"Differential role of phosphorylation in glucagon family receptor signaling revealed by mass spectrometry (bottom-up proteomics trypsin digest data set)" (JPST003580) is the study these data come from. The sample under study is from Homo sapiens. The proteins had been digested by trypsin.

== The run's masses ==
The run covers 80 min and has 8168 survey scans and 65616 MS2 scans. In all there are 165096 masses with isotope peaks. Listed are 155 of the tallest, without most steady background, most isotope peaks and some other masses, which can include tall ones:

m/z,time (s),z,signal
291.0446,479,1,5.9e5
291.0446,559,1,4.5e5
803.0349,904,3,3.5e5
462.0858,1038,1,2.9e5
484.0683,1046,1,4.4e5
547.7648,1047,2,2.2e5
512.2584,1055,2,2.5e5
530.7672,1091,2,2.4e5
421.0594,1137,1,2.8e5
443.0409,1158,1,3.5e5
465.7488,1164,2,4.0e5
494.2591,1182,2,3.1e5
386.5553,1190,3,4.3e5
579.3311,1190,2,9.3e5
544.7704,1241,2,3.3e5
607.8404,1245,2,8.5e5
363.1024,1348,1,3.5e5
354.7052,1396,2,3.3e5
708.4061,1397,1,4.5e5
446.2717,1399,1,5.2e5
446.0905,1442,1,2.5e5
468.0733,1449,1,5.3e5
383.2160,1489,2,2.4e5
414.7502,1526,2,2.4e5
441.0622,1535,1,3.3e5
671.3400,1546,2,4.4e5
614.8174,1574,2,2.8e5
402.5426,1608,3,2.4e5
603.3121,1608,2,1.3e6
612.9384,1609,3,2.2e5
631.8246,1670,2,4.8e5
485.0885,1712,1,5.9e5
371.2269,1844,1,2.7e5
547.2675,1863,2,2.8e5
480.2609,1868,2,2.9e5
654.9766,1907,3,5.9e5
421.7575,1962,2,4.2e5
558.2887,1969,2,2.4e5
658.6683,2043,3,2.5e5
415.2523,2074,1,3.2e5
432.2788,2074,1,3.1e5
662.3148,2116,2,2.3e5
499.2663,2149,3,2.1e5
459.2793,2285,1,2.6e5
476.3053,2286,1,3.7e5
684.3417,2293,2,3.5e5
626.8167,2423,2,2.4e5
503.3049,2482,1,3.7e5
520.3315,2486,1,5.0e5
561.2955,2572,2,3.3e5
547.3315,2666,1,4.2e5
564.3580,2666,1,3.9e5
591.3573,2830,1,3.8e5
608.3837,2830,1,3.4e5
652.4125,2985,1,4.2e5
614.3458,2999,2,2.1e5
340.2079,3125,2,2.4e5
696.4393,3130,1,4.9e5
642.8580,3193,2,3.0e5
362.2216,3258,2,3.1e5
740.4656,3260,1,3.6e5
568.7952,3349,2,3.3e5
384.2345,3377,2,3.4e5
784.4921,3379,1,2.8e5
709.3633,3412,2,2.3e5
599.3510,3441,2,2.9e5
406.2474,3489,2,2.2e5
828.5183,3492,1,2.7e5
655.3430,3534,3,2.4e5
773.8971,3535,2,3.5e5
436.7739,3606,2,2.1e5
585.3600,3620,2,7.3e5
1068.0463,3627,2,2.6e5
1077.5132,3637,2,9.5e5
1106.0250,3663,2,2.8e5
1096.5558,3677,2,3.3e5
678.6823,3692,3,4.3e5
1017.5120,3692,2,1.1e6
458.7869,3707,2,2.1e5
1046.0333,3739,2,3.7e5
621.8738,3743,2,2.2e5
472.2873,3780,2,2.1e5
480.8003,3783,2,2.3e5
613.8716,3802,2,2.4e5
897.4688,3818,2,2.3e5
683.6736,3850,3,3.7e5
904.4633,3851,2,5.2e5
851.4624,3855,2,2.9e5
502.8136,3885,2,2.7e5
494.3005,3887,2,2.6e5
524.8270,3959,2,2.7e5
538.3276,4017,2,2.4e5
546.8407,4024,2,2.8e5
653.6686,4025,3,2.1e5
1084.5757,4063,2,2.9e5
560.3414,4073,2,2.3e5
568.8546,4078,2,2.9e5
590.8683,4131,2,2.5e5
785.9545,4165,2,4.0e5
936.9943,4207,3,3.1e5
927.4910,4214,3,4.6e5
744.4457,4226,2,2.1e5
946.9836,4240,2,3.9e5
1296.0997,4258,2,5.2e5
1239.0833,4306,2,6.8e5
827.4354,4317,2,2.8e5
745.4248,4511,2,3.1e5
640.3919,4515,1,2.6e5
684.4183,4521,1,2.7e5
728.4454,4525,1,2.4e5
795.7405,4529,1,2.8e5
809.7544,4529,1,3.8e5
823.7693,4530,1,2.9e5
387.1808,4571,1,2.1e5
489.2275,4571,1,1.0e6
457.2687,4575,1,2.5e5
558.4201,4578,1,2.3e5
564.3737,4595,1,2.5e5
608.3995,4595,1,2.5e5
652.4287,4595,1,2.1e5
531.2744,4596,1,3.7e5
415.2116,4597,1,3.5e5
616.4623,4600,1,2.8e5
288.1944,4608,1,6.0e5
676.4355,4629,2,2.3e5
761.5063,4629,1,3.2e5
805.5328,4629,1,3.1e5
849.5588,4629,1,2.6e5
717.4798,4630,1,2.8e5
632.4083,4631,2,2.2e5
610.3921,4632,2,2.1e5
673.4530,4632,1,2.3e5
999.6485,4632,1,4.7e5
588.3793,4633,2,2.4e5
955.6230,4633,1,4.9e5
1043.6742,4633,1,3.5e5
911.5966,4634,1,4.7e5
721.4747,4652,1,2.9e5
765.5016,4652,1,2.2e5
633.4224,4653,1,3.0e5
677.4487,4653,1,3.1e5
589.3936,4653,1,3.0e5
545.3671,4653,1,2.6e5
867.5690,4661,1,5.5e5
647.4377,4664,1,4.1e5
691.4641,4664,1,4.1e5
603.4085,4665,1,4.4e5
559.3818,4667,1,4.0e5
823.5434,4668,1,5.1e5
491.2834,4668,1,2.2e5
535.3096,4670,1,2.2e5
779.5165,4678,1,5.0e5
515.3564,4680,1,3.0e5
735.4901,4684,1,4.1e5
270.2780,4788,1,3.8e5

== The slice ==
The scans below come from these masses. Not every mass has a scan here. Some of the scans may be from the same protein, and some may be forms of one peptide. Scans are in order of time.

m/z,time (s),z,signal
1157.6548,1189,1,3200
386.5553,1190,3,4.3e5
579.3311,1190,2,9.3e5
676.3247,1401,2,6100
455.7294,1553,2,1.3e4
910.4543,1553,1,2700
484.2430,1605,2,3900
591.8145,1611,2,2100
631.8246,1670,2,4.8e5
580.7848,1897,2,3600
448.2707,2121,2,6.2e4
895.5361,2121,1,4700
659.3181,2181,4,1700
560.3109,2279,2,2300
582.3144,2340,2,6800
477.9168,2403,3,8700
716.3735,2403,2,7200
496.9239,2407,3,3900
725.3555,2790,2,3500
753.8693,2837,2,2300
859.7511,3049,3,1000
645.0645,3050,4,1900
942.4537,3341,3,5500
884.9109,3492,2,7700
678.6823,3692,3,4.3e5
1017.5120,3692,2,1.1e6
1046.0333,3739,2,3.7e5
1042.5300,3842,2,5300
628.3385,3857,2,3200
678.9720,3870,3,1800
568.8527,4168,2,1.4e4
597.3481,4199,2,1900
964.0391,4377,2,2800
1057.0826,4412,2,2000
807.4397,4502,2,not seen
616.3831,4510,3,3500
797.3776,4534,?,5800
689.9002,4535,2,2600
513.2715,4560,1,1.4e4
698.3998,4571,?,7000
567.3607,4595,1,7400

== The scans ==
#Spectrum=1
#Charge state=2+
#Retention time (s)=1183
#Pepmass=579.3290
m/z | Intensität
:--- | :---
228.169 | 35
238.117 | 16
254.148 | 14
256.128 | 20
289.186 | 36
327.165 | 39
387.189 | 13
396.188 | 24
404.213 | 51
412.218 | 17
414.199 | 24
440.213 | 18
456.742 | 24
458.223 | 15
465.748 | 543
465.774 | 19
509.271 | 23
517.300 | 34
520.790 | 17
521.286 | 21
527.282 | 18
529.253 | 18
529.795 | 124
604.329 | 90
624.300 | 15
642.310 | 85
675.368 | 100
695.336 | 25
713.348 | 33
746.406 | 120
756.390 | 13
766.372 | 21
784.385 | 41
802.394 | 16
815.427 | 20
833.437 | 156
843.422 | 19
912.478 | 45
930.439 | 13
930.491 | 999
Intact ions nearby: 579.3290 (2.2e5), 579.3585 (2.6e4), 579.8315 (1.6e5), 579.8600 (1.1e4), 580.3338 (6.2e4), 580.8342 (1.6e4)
Assignment: VKPSAASIDAAK - 99%
Peak assignments: 228.17 b2, 238.12 int(PSA-H2O), 256.13 int(PSA), 289.19 y3, 327.17 int(PSAA), 387.19 y4-NH3, 404.21 y4, 414.20 int(PSAAS), 456.74 y10-H2O++, 465.75 y10++, 517.30 y5, 520.79 y11-H2O++, 521.29 y11-NH3++, 527.28 int(PSAASI), 529.80 y11++, 604.33 y6, 675.37 y7, 746.41 y8, 815.43 y9-H2O, 833.44 y9, 912.48 y10-H2O, 930.49 y10

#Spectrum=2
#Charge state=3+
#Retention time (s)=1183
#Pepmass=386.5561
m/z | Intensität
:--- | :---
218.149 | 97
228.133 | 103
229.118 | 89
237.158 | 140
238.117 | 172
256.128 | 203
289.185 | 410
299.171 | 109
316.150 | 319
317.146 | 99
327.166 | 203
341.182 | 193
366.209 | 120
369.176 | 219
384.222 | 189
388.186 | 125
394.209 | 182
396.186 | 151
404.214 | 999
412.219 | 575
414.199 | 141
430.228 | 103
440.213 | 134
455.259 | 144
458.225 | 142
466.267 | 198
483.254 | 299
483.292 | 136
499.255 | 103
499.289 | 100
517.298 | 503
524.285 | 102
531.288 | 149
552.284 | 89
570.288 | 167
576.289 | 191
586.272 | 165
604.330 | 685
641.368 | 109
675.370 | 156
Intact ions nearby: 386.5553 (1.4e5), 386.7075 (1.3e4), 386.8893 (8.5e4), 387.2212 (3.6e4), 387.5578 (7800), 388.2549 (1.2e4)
Same neutral mass as scan 1, in a different charge state and at about the same time. Recurring here: scan 1's y3, y4, y5, y6 and y7.
Assignment: VKPSAASIDAAK - 99%
Peak assignments: 218.15 y2, 238.12 int(PSA-H2O), 256.13 int(PSA), 289.19 y3, 316.15 int(SID), 317.15 int(SAAS), 327.17 int(PSAA), 384.22 int(KPSA), 404.21 y4, 414.20 int(PSAAS), 466.27 b5-NH3, 483.29 b5, 499.29 y5-H2O, 517.30 y5, 604.33 y6, 641.37 b7, 675.37 y7

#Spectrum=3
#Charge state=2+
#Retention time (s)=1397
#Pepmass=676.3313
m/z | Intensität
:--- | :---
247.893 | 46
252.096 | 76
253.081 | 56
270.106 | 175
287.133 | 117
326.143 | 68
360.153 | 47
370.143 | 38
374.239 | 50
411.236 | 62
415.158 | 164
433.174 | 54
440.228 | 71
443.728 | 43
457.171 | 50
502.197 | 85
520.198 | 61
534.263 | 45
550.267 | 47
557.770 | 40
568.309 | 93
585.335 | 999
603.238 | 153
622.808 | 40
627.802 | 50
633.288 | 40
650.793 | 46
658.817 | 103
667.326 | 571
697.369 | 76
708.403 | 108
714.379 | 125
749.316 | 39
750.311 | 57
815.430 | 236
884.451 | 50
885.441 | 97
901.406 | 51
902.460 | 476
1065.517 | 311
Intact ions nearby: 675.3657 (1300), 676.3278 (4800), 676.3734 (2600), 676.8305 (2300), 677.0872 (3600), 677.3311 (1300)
Assignment: [Carbamidomethyl]-QTYSTEPNNLK - 70%
Peak assignments: 270.11 b2-NH3, 287.13 b2, 326.14 int(PNN), 374.24 y3, 433.17 b3-NH3, 520.20 b4-NH3, 568.31 y5-NH3, 585.34 y5, 667.33 prec-H2O++, 714.38 y6, 749.32 b6-H2O, 815.43 y7, 884.45 y8-H2O, 885.44 y8-NH3, 902.46 y8, 1065.52 y9

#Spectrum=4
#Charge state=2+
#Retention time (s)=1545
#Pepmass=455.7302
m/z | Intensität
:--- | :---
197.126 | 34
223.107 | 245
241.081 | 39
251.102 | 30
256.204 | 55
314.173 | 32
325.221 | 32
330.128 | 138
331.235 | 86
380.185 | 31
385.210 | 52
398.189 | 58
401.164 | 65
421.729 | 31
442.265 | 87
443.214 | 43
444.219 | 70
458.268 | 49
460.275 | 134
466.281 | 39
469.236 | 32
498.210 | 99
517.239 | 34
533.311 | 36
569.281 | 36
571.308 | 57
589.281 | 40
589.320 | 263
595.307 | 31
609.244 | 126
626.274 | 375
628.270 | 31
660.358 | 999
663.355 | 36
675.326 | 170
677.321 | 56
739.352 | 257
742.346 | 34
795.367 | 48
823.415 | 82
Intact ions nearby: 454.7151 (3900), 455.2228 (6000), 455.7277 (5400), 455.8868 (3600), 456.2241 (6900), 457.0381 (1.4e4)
Assignment: SYAEELAK - 99%
Peak assignments: 223.11 a2, 251.10 b2, 314.17 int(ELA), 330.13 int(AEE), 331.24 y3, 442.27 y4-H2O, 443.21 int(AEEL), 460.28 y4, 571.31 y5-H2O, 589.32 y5, 660.36 y6, 823.42 y7

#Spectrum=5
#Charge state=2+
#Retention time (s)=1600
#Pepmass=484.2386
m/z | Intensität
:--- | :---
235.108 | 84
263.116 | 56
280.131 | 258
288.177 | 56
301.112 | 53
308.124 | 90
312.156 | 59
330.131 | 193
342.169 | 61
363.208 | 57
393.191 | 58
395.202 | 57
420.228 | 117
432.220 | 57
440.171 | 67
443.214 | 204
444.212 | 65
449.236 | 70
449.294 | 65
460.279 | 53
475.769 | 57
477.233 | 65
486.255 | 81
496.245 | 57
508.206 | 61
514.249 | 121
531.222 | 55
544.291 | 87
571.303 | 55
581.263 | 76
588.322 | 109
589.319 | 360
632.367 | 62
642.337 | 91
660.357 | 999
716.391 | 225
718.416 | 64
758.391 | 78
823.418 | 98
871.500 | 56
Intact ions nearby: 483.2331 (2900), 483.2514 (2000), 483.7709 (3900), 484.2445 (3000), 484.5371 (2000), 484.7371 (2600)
Against scan 4, the neutral mass is about 57.02 Da heavier. Recurring here: scan 4's y4, y5, y6 and y7. Moved by the same mass: that scan's b2 to 308.12.
Assignment: [Carbamidomethyl]-SYAEELAK - 80%
Peak assignments: 235.11 int(YA), 280.13 a2, 308.12 b2, 330.13 int(AEE), 443.21 int(AEEL), 460.28 y4, 508.21 b4, 571.30 y5-H2O, 589.32 y5, 660.36 y6, 823.42 y7

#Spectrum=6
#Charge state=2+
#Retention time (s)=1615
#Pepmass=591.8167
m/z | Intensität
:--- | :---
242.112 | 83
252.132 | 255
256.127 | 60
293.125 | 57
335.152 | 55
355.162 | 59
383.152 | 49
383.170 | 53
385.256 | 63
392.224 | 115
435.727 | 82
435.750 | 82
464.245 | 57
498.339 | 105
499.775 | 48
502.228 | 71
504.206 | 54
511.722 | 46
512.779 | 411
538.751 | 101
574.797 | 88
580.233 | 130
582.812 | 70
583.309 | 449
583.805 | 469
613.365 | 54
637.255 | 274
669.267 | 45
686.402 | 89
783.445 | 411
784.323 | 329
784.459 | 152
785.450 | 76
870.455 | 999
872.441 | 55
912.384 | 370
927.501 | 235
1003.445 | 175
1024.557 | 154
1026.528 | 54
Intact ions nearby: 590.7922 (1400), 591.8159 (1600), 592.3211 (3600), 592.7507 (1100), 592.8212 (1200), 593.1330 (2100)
Assignment: [Carbamidomethyl]-TPGSPGNLQVR - 80%
Peak assignments: 242.11 int(PGS), 256.13 b2, 392.22 y7++, 435.75 y8++, 464.25 y9++, 512.78 y10++, 582.81 prec-H2O++, 583.31 prec-NH3++, 686.40 y6, 783.45 y7, 927.50 y9, 1024.56 y10

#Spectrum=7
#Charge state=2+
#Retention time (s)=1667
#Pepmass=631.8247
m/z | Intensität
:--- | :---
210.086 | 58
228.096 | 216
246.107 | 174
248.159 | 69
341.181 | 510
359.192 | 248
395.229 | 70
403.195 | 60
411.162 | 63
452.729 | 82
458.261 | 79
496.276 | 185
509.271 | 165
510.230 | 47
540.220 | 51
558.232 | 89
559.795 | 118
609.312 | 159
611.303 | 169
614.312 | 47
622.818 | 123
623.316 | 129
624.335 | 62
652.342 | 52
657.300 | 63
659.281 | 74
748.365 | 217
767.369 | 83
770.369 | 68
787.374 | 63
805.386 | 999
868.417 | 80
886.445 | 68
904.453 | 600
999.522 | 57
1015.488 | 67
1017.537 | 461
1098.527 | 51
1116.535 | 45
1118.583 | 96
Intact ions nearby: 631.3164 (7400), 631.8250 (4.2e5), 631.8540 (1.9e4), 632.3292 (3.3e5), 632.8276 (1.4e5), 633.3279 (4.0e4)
Assignment: [Carbamidomethyl]-STLVGHDTFTK - 85%
Peak assignments: 228.10 b2-H2O, 246.11 b2, 248.16 y2, 341.18 b3-H2O, 359.19 b3, 395.23 y3, 403.20 y7++, 411.16 int(GHDT), 452.73 y8++, 458.26 b4, 496.28 y4, 509.27 y9++, 559.80 y10++, 611.30 y5, 622.82 prec-H2O++, 623.32 prec-H2O++ isotope, 652.34 b6, 748.37 y6, 767.37 b7, 787.37 y7-H2O, 805.39 y7, 868.42 b8, 886.45 y8-H2O, 904.45 y8, 999.52 y9-H2O, 1015.49 b9, 1017.54 y9, 1098.53 b10-H2O, 1116.54 b10, 1118.58 y10

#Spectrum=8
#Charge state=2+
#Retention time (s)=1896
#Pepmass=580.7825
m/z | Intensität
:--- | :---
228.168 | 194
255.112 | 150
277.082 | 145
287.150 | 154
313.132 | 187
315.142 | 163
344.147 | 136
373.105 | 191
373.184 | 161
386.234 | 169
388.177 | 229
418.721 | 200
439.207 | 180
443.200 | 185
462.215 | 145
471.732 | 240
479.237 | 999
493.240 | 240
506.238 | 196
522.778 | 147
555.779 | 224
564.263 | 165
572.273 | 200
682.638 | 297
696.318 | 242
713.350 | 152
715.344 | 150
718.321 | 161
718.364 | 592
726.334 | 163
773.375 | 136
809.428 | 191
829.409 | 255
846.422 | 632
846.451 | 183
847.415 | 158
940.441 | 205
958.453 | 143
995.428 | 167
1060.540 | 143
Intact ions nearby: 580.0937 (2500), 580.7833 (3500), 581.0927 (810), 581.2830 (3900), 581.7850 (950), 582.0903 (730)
Assignment: WQQGGRPQGF - 50%
Peak assignments: 287.15 a2, 315.14 b2, 443.20 b3, 479.24 y9-NH3++, 572.27 prec-NH3++, 696.32 b6-NH3, 713.35 b6, 718.36 y7, 846.42 y8

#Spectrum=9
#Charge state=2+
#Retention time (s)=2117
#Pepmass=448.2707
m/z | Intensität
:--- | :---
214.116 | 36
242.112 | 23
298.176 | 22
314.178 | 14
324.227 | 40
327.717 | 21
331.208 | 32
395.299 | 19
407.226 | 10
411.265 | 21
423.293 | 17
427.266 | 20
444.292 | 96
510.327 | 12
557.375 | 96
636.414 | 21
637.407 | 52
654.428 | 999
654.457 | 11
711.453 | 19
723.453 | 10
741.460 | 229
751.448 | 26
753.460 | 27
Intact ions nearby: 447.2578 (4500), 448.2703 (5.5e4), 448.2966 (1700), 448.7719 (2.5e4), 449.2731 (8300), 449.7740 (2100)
Assignment: [Gln->pyro-Glu]-QVQLLGVR - 90%
Peak assignments: 314.18 y3-NH3, 331.21 y3, 427.27 y4-NH3, 444.29 y4, 557.38 y5

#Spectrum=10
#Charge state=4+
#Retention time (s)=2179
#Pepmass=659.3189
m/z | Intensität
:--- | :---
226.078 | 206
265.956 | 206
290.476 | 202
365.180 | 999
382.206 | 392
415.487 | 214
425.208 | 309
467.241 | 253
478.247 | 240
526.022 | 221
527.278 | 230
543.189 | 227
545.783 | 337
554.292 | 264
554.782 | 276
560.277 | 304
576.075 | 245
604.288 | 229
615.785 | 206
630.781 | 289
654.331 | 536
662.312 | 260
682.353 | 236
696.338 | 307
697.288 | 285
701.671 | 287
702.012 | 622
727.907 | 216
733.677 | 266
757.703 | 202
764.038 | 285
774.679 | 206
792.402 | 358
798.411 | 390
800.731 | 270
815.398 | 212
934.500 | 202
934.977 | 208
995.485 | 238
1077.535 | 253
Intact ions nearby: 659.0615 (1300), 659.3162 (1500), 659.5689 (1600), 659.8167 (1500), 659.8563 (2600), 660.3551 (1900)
Assignment: unknown

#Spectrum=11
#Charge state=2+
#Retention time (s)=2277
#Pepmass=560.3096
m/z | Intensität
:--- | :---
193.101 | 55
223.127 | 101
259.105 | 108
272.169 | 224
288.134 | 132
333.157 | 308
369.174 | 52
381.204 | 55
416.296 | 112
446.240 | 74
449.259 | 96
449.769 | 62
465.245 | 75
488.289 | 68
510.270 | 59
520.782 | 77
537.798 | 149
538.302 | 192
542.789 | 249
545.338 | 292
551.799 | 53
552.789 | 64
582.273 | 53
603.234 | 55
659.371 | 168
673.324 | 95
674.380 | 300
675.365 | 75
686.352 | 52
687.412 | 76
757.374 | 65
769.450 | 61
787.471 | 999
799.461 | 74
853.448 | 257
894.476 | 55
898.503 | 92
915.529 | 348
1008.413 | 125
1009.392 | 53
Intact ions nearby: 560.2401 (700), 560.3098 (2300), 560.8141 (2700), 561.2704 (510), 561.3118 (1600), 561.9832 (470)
Assignment: GFQIAAEKQK - 90%
Peak assignments: 333.16 b3, 446.24 b4, 449.26 y8-H2O++, 551.80 prec-NH3++, 674.38 y6, 787.47 y7, 898.50 y8-NH3, 915.53 y8

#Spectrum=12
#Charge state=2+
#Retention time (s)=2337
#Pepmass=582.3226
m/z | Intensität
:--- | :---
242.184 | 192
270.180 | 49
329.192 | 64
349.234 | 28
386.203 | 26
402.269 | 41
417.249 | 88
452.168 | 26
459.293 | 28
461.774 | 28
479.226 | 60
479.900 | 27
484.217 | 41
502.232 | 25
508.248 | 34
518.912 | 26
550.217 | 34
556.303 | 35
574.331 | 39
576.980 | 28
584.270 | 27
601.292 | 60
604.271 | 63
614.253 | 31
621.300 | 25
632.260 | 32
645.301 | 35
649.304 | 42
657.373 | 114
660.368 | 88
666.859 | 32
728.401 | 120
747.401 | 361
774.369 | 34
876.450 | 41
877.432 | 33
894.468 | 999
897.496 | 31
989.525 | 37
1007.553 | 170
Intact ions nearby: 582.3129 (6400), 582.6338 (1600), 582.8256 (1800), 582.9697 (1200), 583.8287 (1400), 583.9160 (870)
Assignment: [Carbamidomethyl]-VLFSSNGGVVK - 85%
Peak assignments: 242.18 a2, 270.18 b2, 402.27 y4, 417.25 b3, 459.29 y5, 556.30 y6-NH3, 660.37 y7, 747.40 y8, 876.45 y9-H2O, 894.47 y9, 1007.55 y10

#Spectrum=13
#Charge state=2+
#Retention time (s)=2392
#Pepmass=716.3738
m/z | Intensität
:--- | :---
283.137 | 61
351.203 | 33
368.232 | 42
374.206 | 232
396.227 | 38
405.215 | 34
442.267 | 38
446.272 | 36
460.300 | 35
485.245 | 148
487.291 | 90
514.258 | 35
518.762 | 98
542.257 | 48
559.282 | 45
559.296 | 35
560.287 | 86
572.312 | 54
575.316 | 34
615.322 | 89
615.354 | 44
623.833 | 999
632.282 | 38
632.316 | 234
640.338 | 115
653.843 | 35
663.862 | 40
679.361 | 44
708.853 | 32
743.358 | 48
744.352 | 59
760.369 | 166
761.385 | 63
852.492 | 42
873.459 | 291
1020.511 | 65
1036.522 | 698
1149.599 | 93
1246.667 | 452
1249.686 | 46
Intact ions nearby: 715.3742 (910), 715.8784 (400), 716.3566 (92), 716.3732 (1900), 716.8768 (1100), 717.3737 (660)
Assignment: GQPIYIQFSNHK - 99%
Peak assignments: 283.14 b3, 368.23 a4, 374.21 int(PIY), 396.23 b4, 405.22 int(YIQ), 485.25 y4, 487.29 int(PIYI), 518.76 y8++, 542.26 b5-NH3, 559.28 b5, 575.32 y9++, 615.32 y10-NH3++, 615.35 int(PIYIQ), 623.83 y10++, 632.32 y5, 679.36 y11-NH3++, 743.36 y6-NH3, 760.37 y6, 873.46 y7, 1036.52 y8, 1149.60 y9, 1246.67 y10

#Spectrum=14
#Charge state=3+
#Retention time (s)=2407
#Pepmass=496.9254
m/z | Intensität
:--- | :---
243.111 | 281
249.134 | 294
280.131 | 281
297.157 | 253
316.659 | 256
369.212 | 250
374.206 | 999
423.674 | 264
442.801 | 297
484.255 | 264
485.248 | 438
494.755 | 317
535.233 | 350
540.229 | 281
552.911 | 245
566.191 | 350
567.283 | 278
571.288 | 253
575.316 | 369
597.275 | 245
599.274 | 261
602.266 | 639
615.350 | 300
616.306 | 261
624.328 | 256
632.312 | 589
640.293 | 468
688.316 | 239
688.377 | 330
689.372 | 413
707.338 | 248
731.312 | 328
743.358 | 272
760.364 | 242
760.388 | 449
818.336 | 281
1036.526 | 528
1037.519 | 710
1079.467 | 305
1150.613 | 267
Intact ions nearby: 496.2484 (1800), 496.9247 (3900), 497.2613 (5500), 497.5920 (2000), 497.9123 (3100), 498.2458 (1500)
Compared with scan 13, the neutral mass is about 57.02 Da heavier. Recurring here: scan 13's y4, y5, y6, y8 and y9++. Shifted by that mass: scan 13's b5 to 616.31.
Assignment: [Carbamidomethyl]-GQPIYIQFSNHK - 70%
Peak assignments: 243.11 b2, 316.66 y5++, 374.21 int(PIY), 485.25 y4, 575.32 y9++, 599.27 b5-NH3, 615.35 int(PIYIQ), 616.31 b5, 632.31 y5, 743.36 y6-NH3, 760.36 y6, 1036.53 y8

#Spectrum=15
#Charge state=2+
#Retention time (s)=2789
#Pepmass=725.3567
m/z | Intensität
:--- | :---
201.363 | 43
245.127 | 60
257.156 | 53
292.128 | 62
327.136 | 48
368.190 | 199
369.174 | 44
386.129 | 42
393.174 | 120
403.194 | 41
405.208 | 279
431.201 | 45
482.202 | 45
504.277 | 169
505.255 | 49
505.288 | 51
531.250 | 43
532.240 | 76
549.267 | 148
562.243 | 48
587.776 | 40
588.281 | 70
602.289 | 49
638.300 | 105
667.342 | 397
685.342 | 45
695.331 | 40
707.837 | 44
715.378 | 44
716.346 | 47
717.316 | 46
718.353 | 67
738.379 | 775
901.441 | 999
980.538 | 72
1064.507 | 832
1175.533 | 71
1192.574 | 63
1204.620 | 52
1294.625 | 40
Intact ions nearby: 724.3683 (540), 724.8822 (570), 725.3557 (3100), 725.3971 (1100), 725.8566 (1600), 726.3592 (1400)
Assignment: GVTQYYAYVTER - 99%
Peak assignments: 292.13 int(QY), 327.14 int(YY), 368.19 b4-H2O, 369.17 b4-NH3, 393.17 int(TQY), 405.21 y3, 504.28 y4, 532.24 b5-NH3, 549.27 b5, 587.78 y9-H2O++, 638.30 y10-H2O++, 667.34 y5, 716.35 prec-H2O++, 738.38 y6, 901.44 y7, 1064.51 y8, 1175.53 y9-NH3, 1192.57 y9

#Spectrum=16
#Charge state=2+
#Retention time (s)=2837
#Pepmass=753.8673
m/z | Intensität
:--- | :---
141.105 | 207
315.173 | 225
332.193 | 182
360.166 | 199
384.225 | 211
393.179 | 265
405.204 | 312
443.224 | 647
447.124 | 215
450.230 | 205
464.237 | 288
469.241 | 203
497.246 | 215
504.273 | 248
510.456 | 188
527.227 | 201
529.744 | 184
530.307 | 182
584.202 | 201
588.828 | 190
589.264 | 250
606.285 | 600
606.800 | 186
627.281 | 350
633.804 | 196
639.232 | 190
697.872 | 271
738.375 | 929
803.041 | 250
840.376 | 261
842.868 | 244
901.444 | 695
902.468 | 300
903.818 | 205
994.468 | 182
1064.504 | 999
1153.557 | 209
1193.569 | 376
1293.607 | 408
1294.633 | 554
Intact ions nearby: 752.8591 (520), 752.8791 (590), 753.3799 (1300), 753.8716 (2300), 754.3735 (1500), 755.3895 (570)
Compared with scan 15, the neutral mass is about 57.02 Da heavier. Recurring here: that scan's y3, y4, y6, y7 and y8. Shifted by that mass: scan 15's b5 to 606.29.
Assignment: [Carbamidomethyl]-GVTQYYAYVTER - 75%
Peak assignments: 405.20 y3, 443.22 b4, 504.27 y4, 589.26 b5-NH3, 606.29 b5, 738.38 y6, 840.38 b7, 901.44 y7, 1064.50 y8, 1293.61 y10

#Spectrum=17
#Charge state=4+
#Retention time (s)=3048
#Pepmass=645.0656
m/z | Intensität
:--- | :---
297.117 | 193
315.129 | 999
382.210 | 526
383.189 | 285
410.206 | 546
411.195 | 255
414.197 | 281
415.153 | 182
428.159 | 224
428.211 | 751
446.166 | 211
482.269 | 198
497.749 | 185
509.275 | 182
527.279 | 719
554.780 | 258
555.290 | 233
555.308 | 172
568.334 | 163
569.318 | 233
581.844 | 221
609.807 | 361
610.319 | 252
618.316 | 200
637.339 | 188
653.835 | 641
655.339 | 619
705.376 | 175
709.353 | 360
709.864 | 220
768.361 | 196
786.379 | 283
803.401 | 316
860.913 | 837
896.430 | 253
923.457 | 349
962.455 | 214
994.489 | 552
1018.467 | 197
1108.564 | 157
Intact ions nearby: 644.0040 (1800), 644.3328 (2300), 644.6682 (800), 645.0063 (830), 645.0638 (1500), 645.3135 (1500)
Assignment: ENALVQMADGNQAQLAMSHLNGHK - 99%
Peak assignments: 297.12 b3-H2O, 315.13 b3, 410.21 b4-H2O, 428.21 b4, 446.17 int(QMAD), 497.75 y9++, 509.28 b5-H2O, 527.28 b5, 609.81 y11-NH3++, 618.32 y11++, 637.34 b6-H2O, 653.84 y12++, 655.34 b6, 705.38 y6, 709.35 y13-NH3++, 768.36 b7-H2O, 786.38 b7, 803.40 y15++, 860.91 y16++, 896.43 y17++, 923.46 y8, 994.49 y9

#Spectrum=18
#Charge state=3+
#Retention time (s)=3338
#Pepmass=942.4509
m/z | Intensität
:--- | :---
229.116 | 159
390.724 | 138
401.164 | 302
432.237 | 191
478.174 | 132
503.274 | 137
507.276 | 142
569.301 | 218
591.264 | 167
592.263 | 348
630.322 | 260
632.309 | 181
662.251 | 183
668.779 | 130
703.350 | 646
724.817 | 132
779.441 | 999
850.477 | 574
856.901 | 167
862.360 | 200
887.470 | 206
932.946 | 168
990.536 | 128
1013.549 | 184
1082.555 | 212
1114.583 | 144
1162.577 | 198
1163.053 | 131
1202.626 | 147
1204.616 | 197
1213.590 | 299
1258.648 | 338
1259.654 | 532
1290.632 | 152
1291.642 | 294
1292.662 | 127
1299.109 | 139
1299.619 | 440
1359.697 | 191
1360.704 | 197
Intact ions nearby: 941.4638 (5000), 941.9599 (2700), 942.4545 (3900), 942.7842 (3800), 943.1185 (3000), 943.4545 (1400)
Assignment: VEGDTC[Carbamidomethyl]SLNEFTITGSTYAPIGEVHK - 90%
Peak assignments: 229.12 b2, 401.16 b4, 507.28 y9++, 569.30 y5, 662.25 b6, 779.44 y7, 850.48 y8, 862.36 b8, 1013.55 y9, 1082.56 y20++, 1114.58 y10, 1162.58 y21++, 1258.65 y12, 1299.11 y24++, 1359.70 y13, 1360.70 y13 isotope
Probable co-eluting peptide: AVC[Carbamidomethyl]M[Oxidation]LSNTTAIAEAWAR (2+, m/z 940.95): 432.24 y3, 503.27 y4, 591.26 b5, 703.35 y6, 887.47 y8

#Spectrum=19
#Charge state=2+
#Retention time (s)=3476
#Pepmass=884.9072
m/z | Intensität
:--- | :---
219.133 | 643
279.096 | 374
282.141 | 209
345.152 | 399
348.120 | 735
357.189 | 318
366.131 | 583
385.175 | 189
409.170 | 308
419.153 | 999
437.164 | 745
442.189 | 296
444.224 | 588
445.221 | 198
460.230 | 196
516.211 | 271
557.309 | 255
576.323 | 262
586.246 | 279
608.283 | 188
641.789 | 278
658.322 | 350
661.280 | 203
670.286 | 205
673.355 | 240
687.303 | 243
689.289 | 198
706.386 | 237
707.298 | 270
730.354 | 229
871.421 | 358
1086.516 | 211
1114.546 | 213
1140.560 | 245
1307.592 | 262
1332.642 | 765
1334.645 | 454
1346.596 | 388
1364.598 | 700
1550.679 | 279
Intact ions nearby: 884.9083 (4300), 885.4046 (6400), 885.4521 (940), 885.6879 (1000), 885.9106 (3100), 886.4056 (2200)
Assignment: YDSAPATDGSGTALGWTV - 85%
Peak assignments: 219.13 y2, 279.10 b2, 348.12 b3-H2O, 357.19 int(LGW), 366.13 b3, 385.18 int(PATD), 409.17 a4, 419.15 b4-H2O, 437.16 b4, 444.22 y4-H2O, 516.21 b5-H2O, 557.31 y5-H2O, 1307.59 b14, 1332.64 y14, 1346.60 b15-H2O, 1364.60 b15, 1550.68 b16

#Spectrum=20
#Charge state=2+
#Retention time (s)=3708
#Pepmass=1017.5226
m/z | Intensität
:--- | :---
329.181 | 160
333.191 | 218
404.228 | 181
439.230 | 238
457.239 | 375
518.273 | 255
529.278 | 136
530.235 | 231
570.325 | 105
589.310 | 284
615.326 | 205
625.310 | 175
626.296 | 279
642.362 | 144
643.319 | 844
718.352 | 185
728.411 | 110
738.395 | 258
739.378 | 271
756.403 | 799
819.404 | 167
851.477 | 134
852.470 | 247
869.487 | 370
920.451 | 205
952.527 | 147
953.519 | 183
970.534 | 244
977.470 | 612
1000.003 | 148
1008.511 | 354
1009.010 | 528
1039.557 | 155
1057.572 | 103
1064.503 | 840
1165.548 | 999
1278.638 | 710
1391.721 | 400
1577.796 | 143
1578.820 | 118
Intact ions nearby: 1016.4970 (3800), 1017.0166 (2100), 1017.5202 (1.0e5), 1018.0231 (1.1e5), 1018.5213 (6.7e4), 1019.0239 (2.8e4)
Assignment: INTQWLLTSGTTEANAWK - 99%
Peak assignments: 329.18 b3, 333.19 y2, 404.23 y3, 439.23 b4-H2O, 457.24 b4, 518.27 y4, 529.28 int(TQWL), 530.24 int(NTQW), 589.31 y5, 615.33 a5, 625.31 b5-H2O, 626.30 b5-NH3, 643.32 b5, 718.35 y6, 728.41 a6, 738.40 b6-H2O, 739.38 b6-NH3, 756.40 b6, 819.40 y7, 851.48 b7-H2O, 852.47 b7-NH3, 869.49 b7, 920.45 y8, 952.53 b8-H2O, 953.52 b8-NH3, 970.53 b8, 977.47 y9, 1008.51 prec-H2O++, 1009.01 prec-NH3++, 1039.56 b9-H2O, 1057.57 b9, 1064.50 y10, 1165.55 y11, 1278.64 y12, 1391.72 y13, 1577.80 y14

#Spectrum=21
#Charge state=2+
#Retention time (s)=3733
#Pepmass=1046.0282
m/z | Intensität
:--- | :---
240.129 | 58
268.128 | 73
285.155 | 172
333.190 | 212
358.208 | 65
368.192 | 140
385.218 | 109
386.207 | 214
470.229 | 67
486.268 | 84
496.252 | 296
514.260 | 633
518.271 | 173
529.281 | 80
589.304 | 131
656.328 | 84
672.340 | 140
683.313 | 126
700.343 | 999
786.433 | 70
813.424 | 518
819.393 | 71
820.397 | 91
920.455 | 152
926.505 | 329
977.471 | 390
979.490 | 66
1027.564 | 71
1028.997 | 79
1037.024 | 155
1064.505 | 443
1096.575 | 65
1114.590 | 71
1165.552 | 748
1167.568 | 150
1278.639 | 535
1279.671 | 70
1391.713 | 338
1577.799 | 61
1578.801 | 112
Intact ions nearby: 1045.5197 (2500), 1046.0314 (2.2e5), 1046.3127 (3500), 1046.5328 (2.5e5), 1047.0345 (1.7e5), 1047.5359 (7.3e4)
Relative to scan 20, the neutral mass is about 57.01 Da heavier. Recurring here: that scan's y7, y8, y9, y10, y11, y12, y13 and y14. Shifted by that mass: scan 20's b4 to 514.26, b5 to 700.34, b6 to 813.42, b7 to 926.51, b8 to 1027.56.
Assignment: [Carbamidomethyl]-INTQWLLTSGTTEANAWK - 70%
Peak assignments: 268.13 b2-NH3, 285.16 b2, 333.19 y2, 358.21 a3, 368.19 b3-H2O, 386.21 b3, 486.27 a4, 496.25 b4-H2O, 514.26 b4, 518.27 y4, 529.28 int(TQWL), 589.30 y5, 683.31 b5-NH3, 700.34 b5, 813.42 b6, 819.39 y7, 920.46 y8, 926.51 b7, 977.47 y9, 1027.56 b8, 1037.02 prec-H2O++, 1064.51 y10, 1096.58 b9-H2O, 1114.59 b9, 1165.55 y11, 1278.64 y12, 1391.71 y13, 1577.80 y14, 1578.80 y14 isotope

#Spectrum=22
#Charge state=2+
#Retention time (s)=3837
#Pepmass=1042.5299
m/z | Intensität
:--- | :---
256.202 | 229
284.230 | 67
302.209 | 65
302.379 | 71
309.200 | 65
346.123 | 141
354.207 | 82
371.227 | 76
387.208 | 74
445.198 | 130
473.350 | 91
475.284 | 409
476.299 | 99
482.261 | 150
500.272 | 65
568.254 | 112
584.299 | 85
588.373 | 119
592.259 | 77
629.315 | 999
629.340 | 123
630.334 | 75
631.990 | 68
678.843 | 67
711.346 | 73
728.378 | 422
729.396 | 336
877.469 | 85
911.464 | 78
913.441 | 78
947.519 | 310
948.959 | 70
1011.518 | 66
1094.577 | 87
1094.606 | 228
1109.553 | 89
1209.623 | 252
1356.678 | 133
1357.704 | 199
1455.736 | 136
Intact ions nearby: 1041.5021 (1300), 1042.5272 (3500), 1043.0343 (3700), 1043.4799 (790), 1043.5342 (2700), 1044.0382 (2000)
Assignment: [Carbamidomethyl]-LLSEEVFDFSSGQITQVK - 75%
Peak assignments: 256.20 a2, 346.12 int(SEE), 371.23 b3, 475.28 y4, 482.26 b4-H2O, 500.27 b4, 588.37 y5, 629.32 b5, 678.84 y12++, 728.38 b6, 947.52 y9, 948.96 y17-NH3++, 1094.58 y10, 1209.62 y11, 1356.68 y12, 1455.74 y13

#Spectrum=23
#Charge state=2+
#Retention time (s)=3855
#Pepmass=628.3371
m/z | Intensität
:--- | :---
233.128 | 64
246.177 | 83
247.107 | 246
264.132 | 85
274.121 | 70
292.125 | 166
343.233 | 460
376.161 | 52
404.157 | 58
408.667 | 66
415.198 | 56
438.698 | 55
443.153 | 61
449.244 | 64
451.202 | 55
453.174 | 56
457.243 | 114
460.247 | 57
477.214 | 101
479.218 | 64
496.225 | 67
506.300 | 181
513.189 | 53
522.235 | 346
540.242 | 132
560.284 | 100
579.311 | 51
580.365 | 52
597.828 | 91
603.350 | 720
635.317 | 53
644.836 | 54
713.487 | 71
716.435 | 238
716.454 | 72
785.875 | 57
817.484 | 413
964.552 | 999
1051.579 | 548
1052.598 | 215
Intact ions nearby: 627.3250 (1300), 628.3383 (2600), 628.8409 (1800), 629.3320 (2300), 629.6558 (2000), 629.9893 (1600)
Assignment: [Carbamidomethyl]-FSFTLPYPVK - 90%
Peak assignments: 246.18 y2, 264.13 a2, 274.12 b2-H2O, 292.13 b2, 343.23 y3, 457.24 int(PYPV), 506.30 y4, 522.24 b4-H2O, 540.24 b4, 603.35 y5, 635.32 b5-H2O, 716.44 y6, 817.48 y7, 964.55 y8, 1051.58 y9

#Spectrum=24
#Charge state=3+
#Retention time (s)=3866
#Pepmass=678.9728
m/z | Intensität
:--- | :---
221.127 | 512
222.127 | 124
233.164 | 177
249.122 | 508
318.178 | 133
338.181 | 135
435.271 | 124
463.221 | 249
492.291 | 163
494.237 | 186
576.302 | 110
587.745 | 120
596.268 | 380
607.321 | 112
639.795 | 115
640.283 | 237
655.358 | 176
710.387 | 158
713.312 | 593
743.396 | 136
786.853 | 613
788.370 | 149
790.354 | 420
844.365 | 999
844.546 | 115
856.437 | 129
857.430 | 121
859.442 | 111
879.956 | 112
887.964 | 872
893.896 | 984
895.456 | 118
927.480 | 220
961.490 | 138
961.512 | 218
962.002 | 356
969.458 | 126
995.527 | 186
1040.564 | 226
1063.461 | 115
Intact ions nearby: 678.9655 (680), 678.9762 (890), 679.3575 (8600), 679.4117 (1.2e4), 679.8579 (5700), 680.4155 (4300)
Assignment: TFVDFFSQC[Carbamidomethyl]LH[Carbamidomethyl]EEYR - 75%
Peak assignments: 221.13 a2, 249.12 b2, 338.18 y2, 463.22 b4, 587.75 y8-NH3++, 596.27 y4, 713.31 y10++, 786.85 y11++, 790.35 y5, 844.37 y12++, 893.90 y13++, 1063.46 y7

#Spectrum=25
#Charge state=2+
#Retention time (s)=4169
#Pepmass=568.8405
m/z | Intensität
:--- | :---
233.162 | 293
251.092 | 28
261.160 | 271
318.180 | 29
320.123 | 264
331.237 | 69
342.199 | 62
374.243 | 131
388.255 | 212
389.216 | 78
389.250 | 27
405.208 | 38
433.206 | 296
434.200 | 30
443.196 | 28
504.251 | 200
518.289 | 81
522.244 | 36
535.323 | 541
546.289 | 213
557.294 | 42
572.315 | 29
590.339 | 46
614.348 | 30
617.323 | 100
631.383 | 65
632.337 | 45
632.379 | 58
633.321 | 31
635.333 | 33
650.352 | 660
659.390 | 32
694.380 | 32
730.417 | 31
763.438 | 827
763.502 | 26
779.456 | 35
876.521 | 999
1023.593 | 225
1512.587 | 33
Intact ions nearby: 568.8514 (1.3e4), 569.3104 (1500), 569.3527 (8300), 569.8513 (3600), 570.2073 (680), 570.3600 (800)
Assignment: LFLIDFGLAK - 99%
Peak assignments: 233.16 a2, 261.16 b2, 318.18 int(FGL), 320.12 int(DFG), 331.24 y3, 374.24 b3, 388.26 y4, 389.22 int(FGLA), 433.21 int(IDFG), 518.29 y5-NH3, 535.32 y5, 632.34 y6-H2O, 633.32 y6-NH3, 650.35 y6, 763.44 y7, 876.52 y8, 1023.59 y9

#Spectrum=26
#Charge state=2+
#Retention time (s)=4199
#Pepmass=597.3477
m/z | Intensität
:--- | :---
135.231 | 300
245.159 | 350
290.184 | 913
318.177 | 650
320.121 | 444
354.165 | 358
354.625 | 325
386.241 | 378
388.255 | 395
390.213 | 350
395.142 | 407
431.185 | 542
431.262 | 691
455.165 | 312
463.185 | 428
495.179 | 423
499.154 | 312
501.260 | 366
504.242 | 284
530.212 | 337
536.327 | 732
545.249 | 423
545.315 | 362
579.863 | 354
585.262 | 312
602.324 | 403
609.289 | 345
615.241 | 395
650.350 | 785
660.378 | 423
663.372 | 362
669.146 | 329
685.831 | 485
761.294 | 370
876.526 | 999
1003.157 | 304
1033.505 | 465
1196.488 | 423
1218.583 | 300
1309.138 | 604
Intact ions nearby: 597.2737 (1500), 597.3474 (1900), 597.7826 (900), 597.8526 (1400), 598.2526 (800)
Assignment: [Carbamidomethyl]-LFLIDFGLAK - 30%
Peak assignments: 290.18 a2, 318.18 b2, 320.12 int(DFG), 388.26 y4, 431.26 b3, 650.35 y6, 876.53 y8

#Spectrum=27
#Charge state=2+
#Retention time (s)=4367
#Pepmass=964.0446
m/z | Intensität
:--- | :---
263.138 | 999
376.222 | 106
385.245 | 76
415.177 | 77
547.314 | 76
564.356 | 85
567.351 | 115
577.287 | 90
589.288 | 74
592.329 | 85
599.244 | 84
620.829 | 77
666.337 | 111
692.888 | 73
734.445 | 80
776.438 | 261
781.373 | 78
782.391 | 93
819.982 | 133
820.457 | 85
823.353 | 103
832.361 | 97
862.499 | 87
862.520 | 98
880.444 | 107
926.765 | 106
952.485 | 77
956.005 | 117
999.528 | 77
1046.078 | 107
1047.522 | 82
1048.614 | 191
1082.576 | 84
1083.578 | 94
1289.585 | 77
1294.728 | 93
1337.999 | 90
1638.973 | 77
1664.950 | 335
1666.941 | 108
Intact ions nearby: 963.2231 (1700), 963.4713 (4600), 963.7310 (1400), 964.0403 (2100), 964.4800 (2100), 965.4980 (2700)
Assignment: KLPIDVTEGEVISLGLPF - 90%
Peak assignments: 263.14 y2, 376.22 y3, 567.35 b5, 776.44 b15++, 1082.58 b10, 1083.58 b10 isotope, 1294.73 b12, 1664.95 b16

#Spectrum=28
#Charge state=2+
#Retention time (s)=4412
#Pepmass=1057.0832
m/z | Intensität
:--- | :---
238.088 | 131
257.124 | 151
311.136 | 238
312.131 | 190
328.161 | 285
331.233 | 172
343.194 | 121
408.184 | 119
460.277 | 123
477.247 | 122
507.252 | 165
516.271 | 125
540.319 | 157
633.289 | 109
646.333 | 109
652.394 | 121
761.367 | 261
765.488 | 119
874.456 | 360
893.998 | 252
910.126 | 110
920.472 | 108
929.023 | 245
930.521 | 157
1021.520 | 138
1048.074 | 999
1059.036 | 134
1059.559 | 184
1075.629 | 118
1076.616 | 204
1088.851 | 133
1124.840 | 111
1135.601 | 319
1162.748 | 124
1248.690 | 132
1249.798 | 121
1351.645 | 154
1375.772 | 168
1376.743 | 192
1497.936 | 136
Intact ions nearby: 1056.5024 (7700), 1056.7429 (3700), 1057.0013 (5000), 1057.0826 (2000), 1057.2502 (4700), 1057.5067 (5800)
Assignment: [Carbamidomethyl]-QAAPVTLQLLFLDGEEALK - 65%
Peak assignments: 257.12 b2, 311.14 b3-NH3, 328.16 b3, 331.23 y3, 408.18 b4-NH3, 460.28 y4, 507.25 b5-NH3, 761.37 y7, 874.46 y8, 929.02 y17++, 1021.52 y9, 1048.07 prec-H2O++

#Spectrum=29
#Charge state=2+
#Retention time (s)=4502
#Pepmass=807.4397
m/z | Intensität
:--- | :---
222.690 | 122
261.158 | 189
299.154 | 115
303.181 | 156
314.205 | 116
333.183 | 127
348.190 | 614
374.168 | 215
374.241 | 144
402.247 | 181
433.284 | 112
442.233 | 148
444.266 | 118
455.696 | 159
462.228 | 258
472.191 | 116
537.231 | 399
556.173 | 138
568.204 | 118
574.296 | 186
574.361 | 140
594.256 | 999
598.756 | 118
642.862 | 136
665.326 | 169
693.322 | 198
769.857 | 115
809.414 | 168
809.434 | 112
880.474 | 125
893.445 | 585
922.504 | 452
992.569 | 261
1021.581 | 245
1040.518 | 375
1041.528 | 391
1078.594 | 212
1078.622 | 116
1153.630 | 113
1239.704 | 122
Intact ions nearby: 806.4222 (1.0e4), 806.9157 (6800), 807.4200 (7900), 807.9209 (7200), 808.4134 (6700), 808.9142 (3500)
Assignment: SLFILFGVYGDVQR - 85%
Peak assignments: 303.18 y2, 348.19 b3, 402.25 y3, 574.30 y5, 574.36 b5, 893.45 y8, 1040.52 y9, 1041.53 y9 isotope

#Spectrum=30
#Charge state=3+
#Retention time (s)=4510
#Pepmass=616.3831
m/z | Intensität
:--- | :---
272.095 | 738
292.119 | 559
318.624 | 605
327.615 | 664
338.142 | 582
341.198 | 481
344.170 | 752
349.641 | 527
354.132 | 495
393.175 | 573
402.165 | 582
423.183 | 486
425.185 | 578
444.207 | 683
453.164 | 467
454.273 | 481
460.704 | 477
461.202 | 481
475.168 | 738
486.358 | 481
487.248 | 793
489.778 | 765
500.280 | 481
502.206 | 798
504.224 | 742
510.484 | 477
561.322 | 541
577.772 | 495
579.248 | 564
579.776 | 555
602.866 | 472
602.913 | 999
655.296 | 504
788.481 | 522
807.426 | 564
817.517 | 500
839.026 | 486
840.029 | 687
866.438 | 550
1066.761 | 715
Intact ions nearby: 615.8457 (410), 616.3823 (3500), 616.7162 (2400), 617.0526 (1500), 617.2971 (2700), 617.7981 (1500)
Assignment: [Carbamidomethyl]-LTGDLSHLAAIVILLLK - 40%
Peak assignments: 444.21 b4, 486.36 y4, 788.48 y15++, 839.03 y16++, 1066.76 y10

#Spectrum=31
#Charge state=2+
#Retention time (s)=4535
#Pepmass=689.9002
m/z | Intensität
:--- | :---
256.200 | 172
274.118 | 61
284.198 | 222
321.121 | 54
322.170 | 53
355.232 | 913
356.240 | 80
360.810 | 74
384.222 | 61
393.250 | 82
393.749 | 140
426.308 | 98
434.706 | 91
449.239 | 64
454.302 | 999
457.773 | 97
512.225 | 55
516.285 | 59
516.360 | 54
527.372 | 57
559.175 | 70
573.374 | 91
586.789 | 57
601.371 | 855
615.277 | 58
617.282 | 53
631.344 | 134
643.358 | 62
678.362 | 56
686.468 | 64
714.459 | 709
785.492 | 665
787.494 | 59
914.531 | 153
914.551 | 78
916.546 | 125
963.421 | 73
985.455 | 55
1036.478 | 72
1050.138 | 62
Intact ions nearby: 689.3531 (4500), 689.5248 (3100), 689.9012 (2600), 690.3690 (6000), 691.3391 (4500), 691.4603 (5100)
Assignment: [Carbamidomethyl]-ILAVFLAEYLGL - 75%
Peak assignments: 256.20 a2, 284.20 b2, 355.23 b3, 426.31 a4, 454.30 b4, 573.37 a5, 601.37 b5, 714.46 b6, 785.49 b7, 914.53 b8

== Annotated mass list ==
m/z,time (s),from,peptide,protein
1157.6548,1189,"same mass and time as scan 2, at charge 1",VKPSAASIDAAK,"Streptavidin (P22629) of Streptomyces avidinii, a contaminant"
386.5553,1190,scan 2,VKPSAASIDAAK,"Streptavidin (P22629) of Streptomyces avidinii, a contaminant"
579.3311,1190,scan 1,VKPSAASIDAAK,"Streptavidin (P22629) of Streptomyces avidinii, a contaminant"
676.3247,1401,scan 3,[Carbamidomethyl]-QTYSTEPNNLK (uncertain),"RPL28, if the peptide is right"
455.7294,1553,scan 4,SYAEELAK,HSD17B12
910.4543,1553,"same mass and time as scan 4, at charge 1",SYAEELAK,HSD17B12
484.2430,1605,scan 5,[Carbamidomethyl]-SYAEELAK (uncertain),"HSD17B12, if the peptide is right"
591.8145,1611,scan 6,[Carbamidomethyl]-TPGSPGNLQVR (uncertain),"QPCTL, if the peptide is right"
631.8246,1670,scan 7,[Carbamidomethyl]-STLVGHDTFTK,"Streptavidin (P22629) of Streptomyces avidinii, a contaminant"
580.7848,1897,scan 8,WQQGGRPQGF (only a guess),"PABPC4, if the peptide is right"
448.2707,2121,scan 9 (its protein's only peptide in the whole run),[Gln->pyro-Glu]-QVQLLGVR,SMUG1 (rests on one peptide)
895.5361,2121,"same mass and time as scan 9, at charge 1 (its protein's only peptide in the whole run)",[Gln->pyro-Glu]-QVQLLGVR,SMUG1 (rests on one peptide)
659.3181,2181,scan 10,unassigned,-
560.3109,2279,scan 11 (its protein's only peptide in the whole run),GFQIAAEKQK,IREB2 (rests on one peptide)
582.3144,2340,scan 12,[Carbamidomethyl]-VLFSSNGGVVK,PTBP1
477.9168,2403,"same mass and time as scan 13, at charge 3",GQPIYIQFSNHK,PTBP1
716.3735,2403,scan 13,GQPIYIQFSNHK,PTBP1
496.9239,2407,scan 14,[Carbamidomethyl]-GQPIYIQFSNHK (uncertain),"PTBP1, if the peptide is right"
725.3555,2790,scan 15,GVTQYYAYVTER,DDX6
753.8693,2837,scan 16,[Carbamidomethyl]-GVTQYYAYVTER (uncertain),"DDX6, if the peptide is right"
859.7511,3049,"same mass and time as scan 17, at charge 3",ENALVQMADGNQAQLAMSHLNGHK,PTBP1
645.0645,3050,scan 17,ENALVQMADGNQAQLAMSHLNGHK,PTBP1
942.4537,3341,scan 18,VEGDTC[Carbamidomethyl]SLNEFTITGSTYAPIGEVHK,ATP2A2
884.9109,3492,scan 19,YDSAPATDGSGTALGWTV,"Streptavidin (P22629) of Streptomyces avidinii, a contaminant"
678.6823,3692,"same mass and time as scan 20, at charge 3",INTQWLLTSGTTEANAWK,"Streptavidin (P22629) of Streptomyces avidinii, a contaminant"
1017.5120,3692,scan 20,INTQWLLTSGTTEANAWK,"Streptavidin (P22629) of Streptomyces avidinii, a contaminant"
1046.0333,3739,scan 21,[Carbamidomethyl]-INTQWLLTSGTTEANAWK (uncertain),"Streptavidin (P22629) of Streptomyces avidinii, a contaminant, if the peptide is right"
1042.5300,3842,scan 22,[Carbamidomethyl]-LLSEEVFDFSSGQITQVK (uncertain),"XPO1, if the peptide is right"
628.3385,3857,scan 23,[Carbamidomethyl]-FSFTLPYPVK,HACD3
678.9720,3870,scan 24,TFVDFFSQC[Carbamidomethyl]LH[Carbamidomethyl]EEYR (uncertain),"HSD17B12, if the peptide is right"
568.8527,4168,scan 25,LFLIDFGLAK,CSNK1A1 (or a close relative)
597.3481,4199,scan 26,[Carbamidomethyl]-LFLIDFGLAK (only a guess),"CSNK1A1 (or a close relative), if the peptide is right"
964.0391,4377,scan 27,KLPIDVTEGEVISLGLPF,PTBP1
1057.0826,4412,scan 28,[Carbamidomethyl]-QAAPVTLQLLFLDGEEALK (uncertain),"QPCTL, if the peptide is right"
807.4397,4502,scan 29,SLFILFGVYGDVQR,PTBP1
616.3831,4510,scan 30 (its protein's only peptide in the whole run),[Carbamidomethyl]-LTGDLSHLAAIVILLLK (only a guess),"KDELR2, if the peptide is right (rests on one peptide)"
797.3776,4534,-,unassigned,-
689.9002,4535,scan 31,[Carbamidomethyl]-ILAVFLAEYLGL (uncertain),"QPCTL, if the peptide is right"
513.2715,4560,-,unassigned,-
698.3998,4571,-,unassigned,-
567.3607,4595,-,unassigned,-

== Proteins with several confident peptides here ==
- Scans 1, 2, 7, 19 and 20: 4 peptides of Streptavidin (P22629, Streptomyces avidinii), a common contaminant. These scans cover residues 84-101 and 128-168 of its 183 residues. Scan 21 may belong here too.
- Scans 12, 13, 17, 27 and 29: 5 peptides of Polypyrimidine tract-binding protein 1 (PTBP1, P26599). These scans cover residues 65-82, 123-134, 379-392, 401-424 and 498-508 of its 557 residues. Scan 14 may belong here too.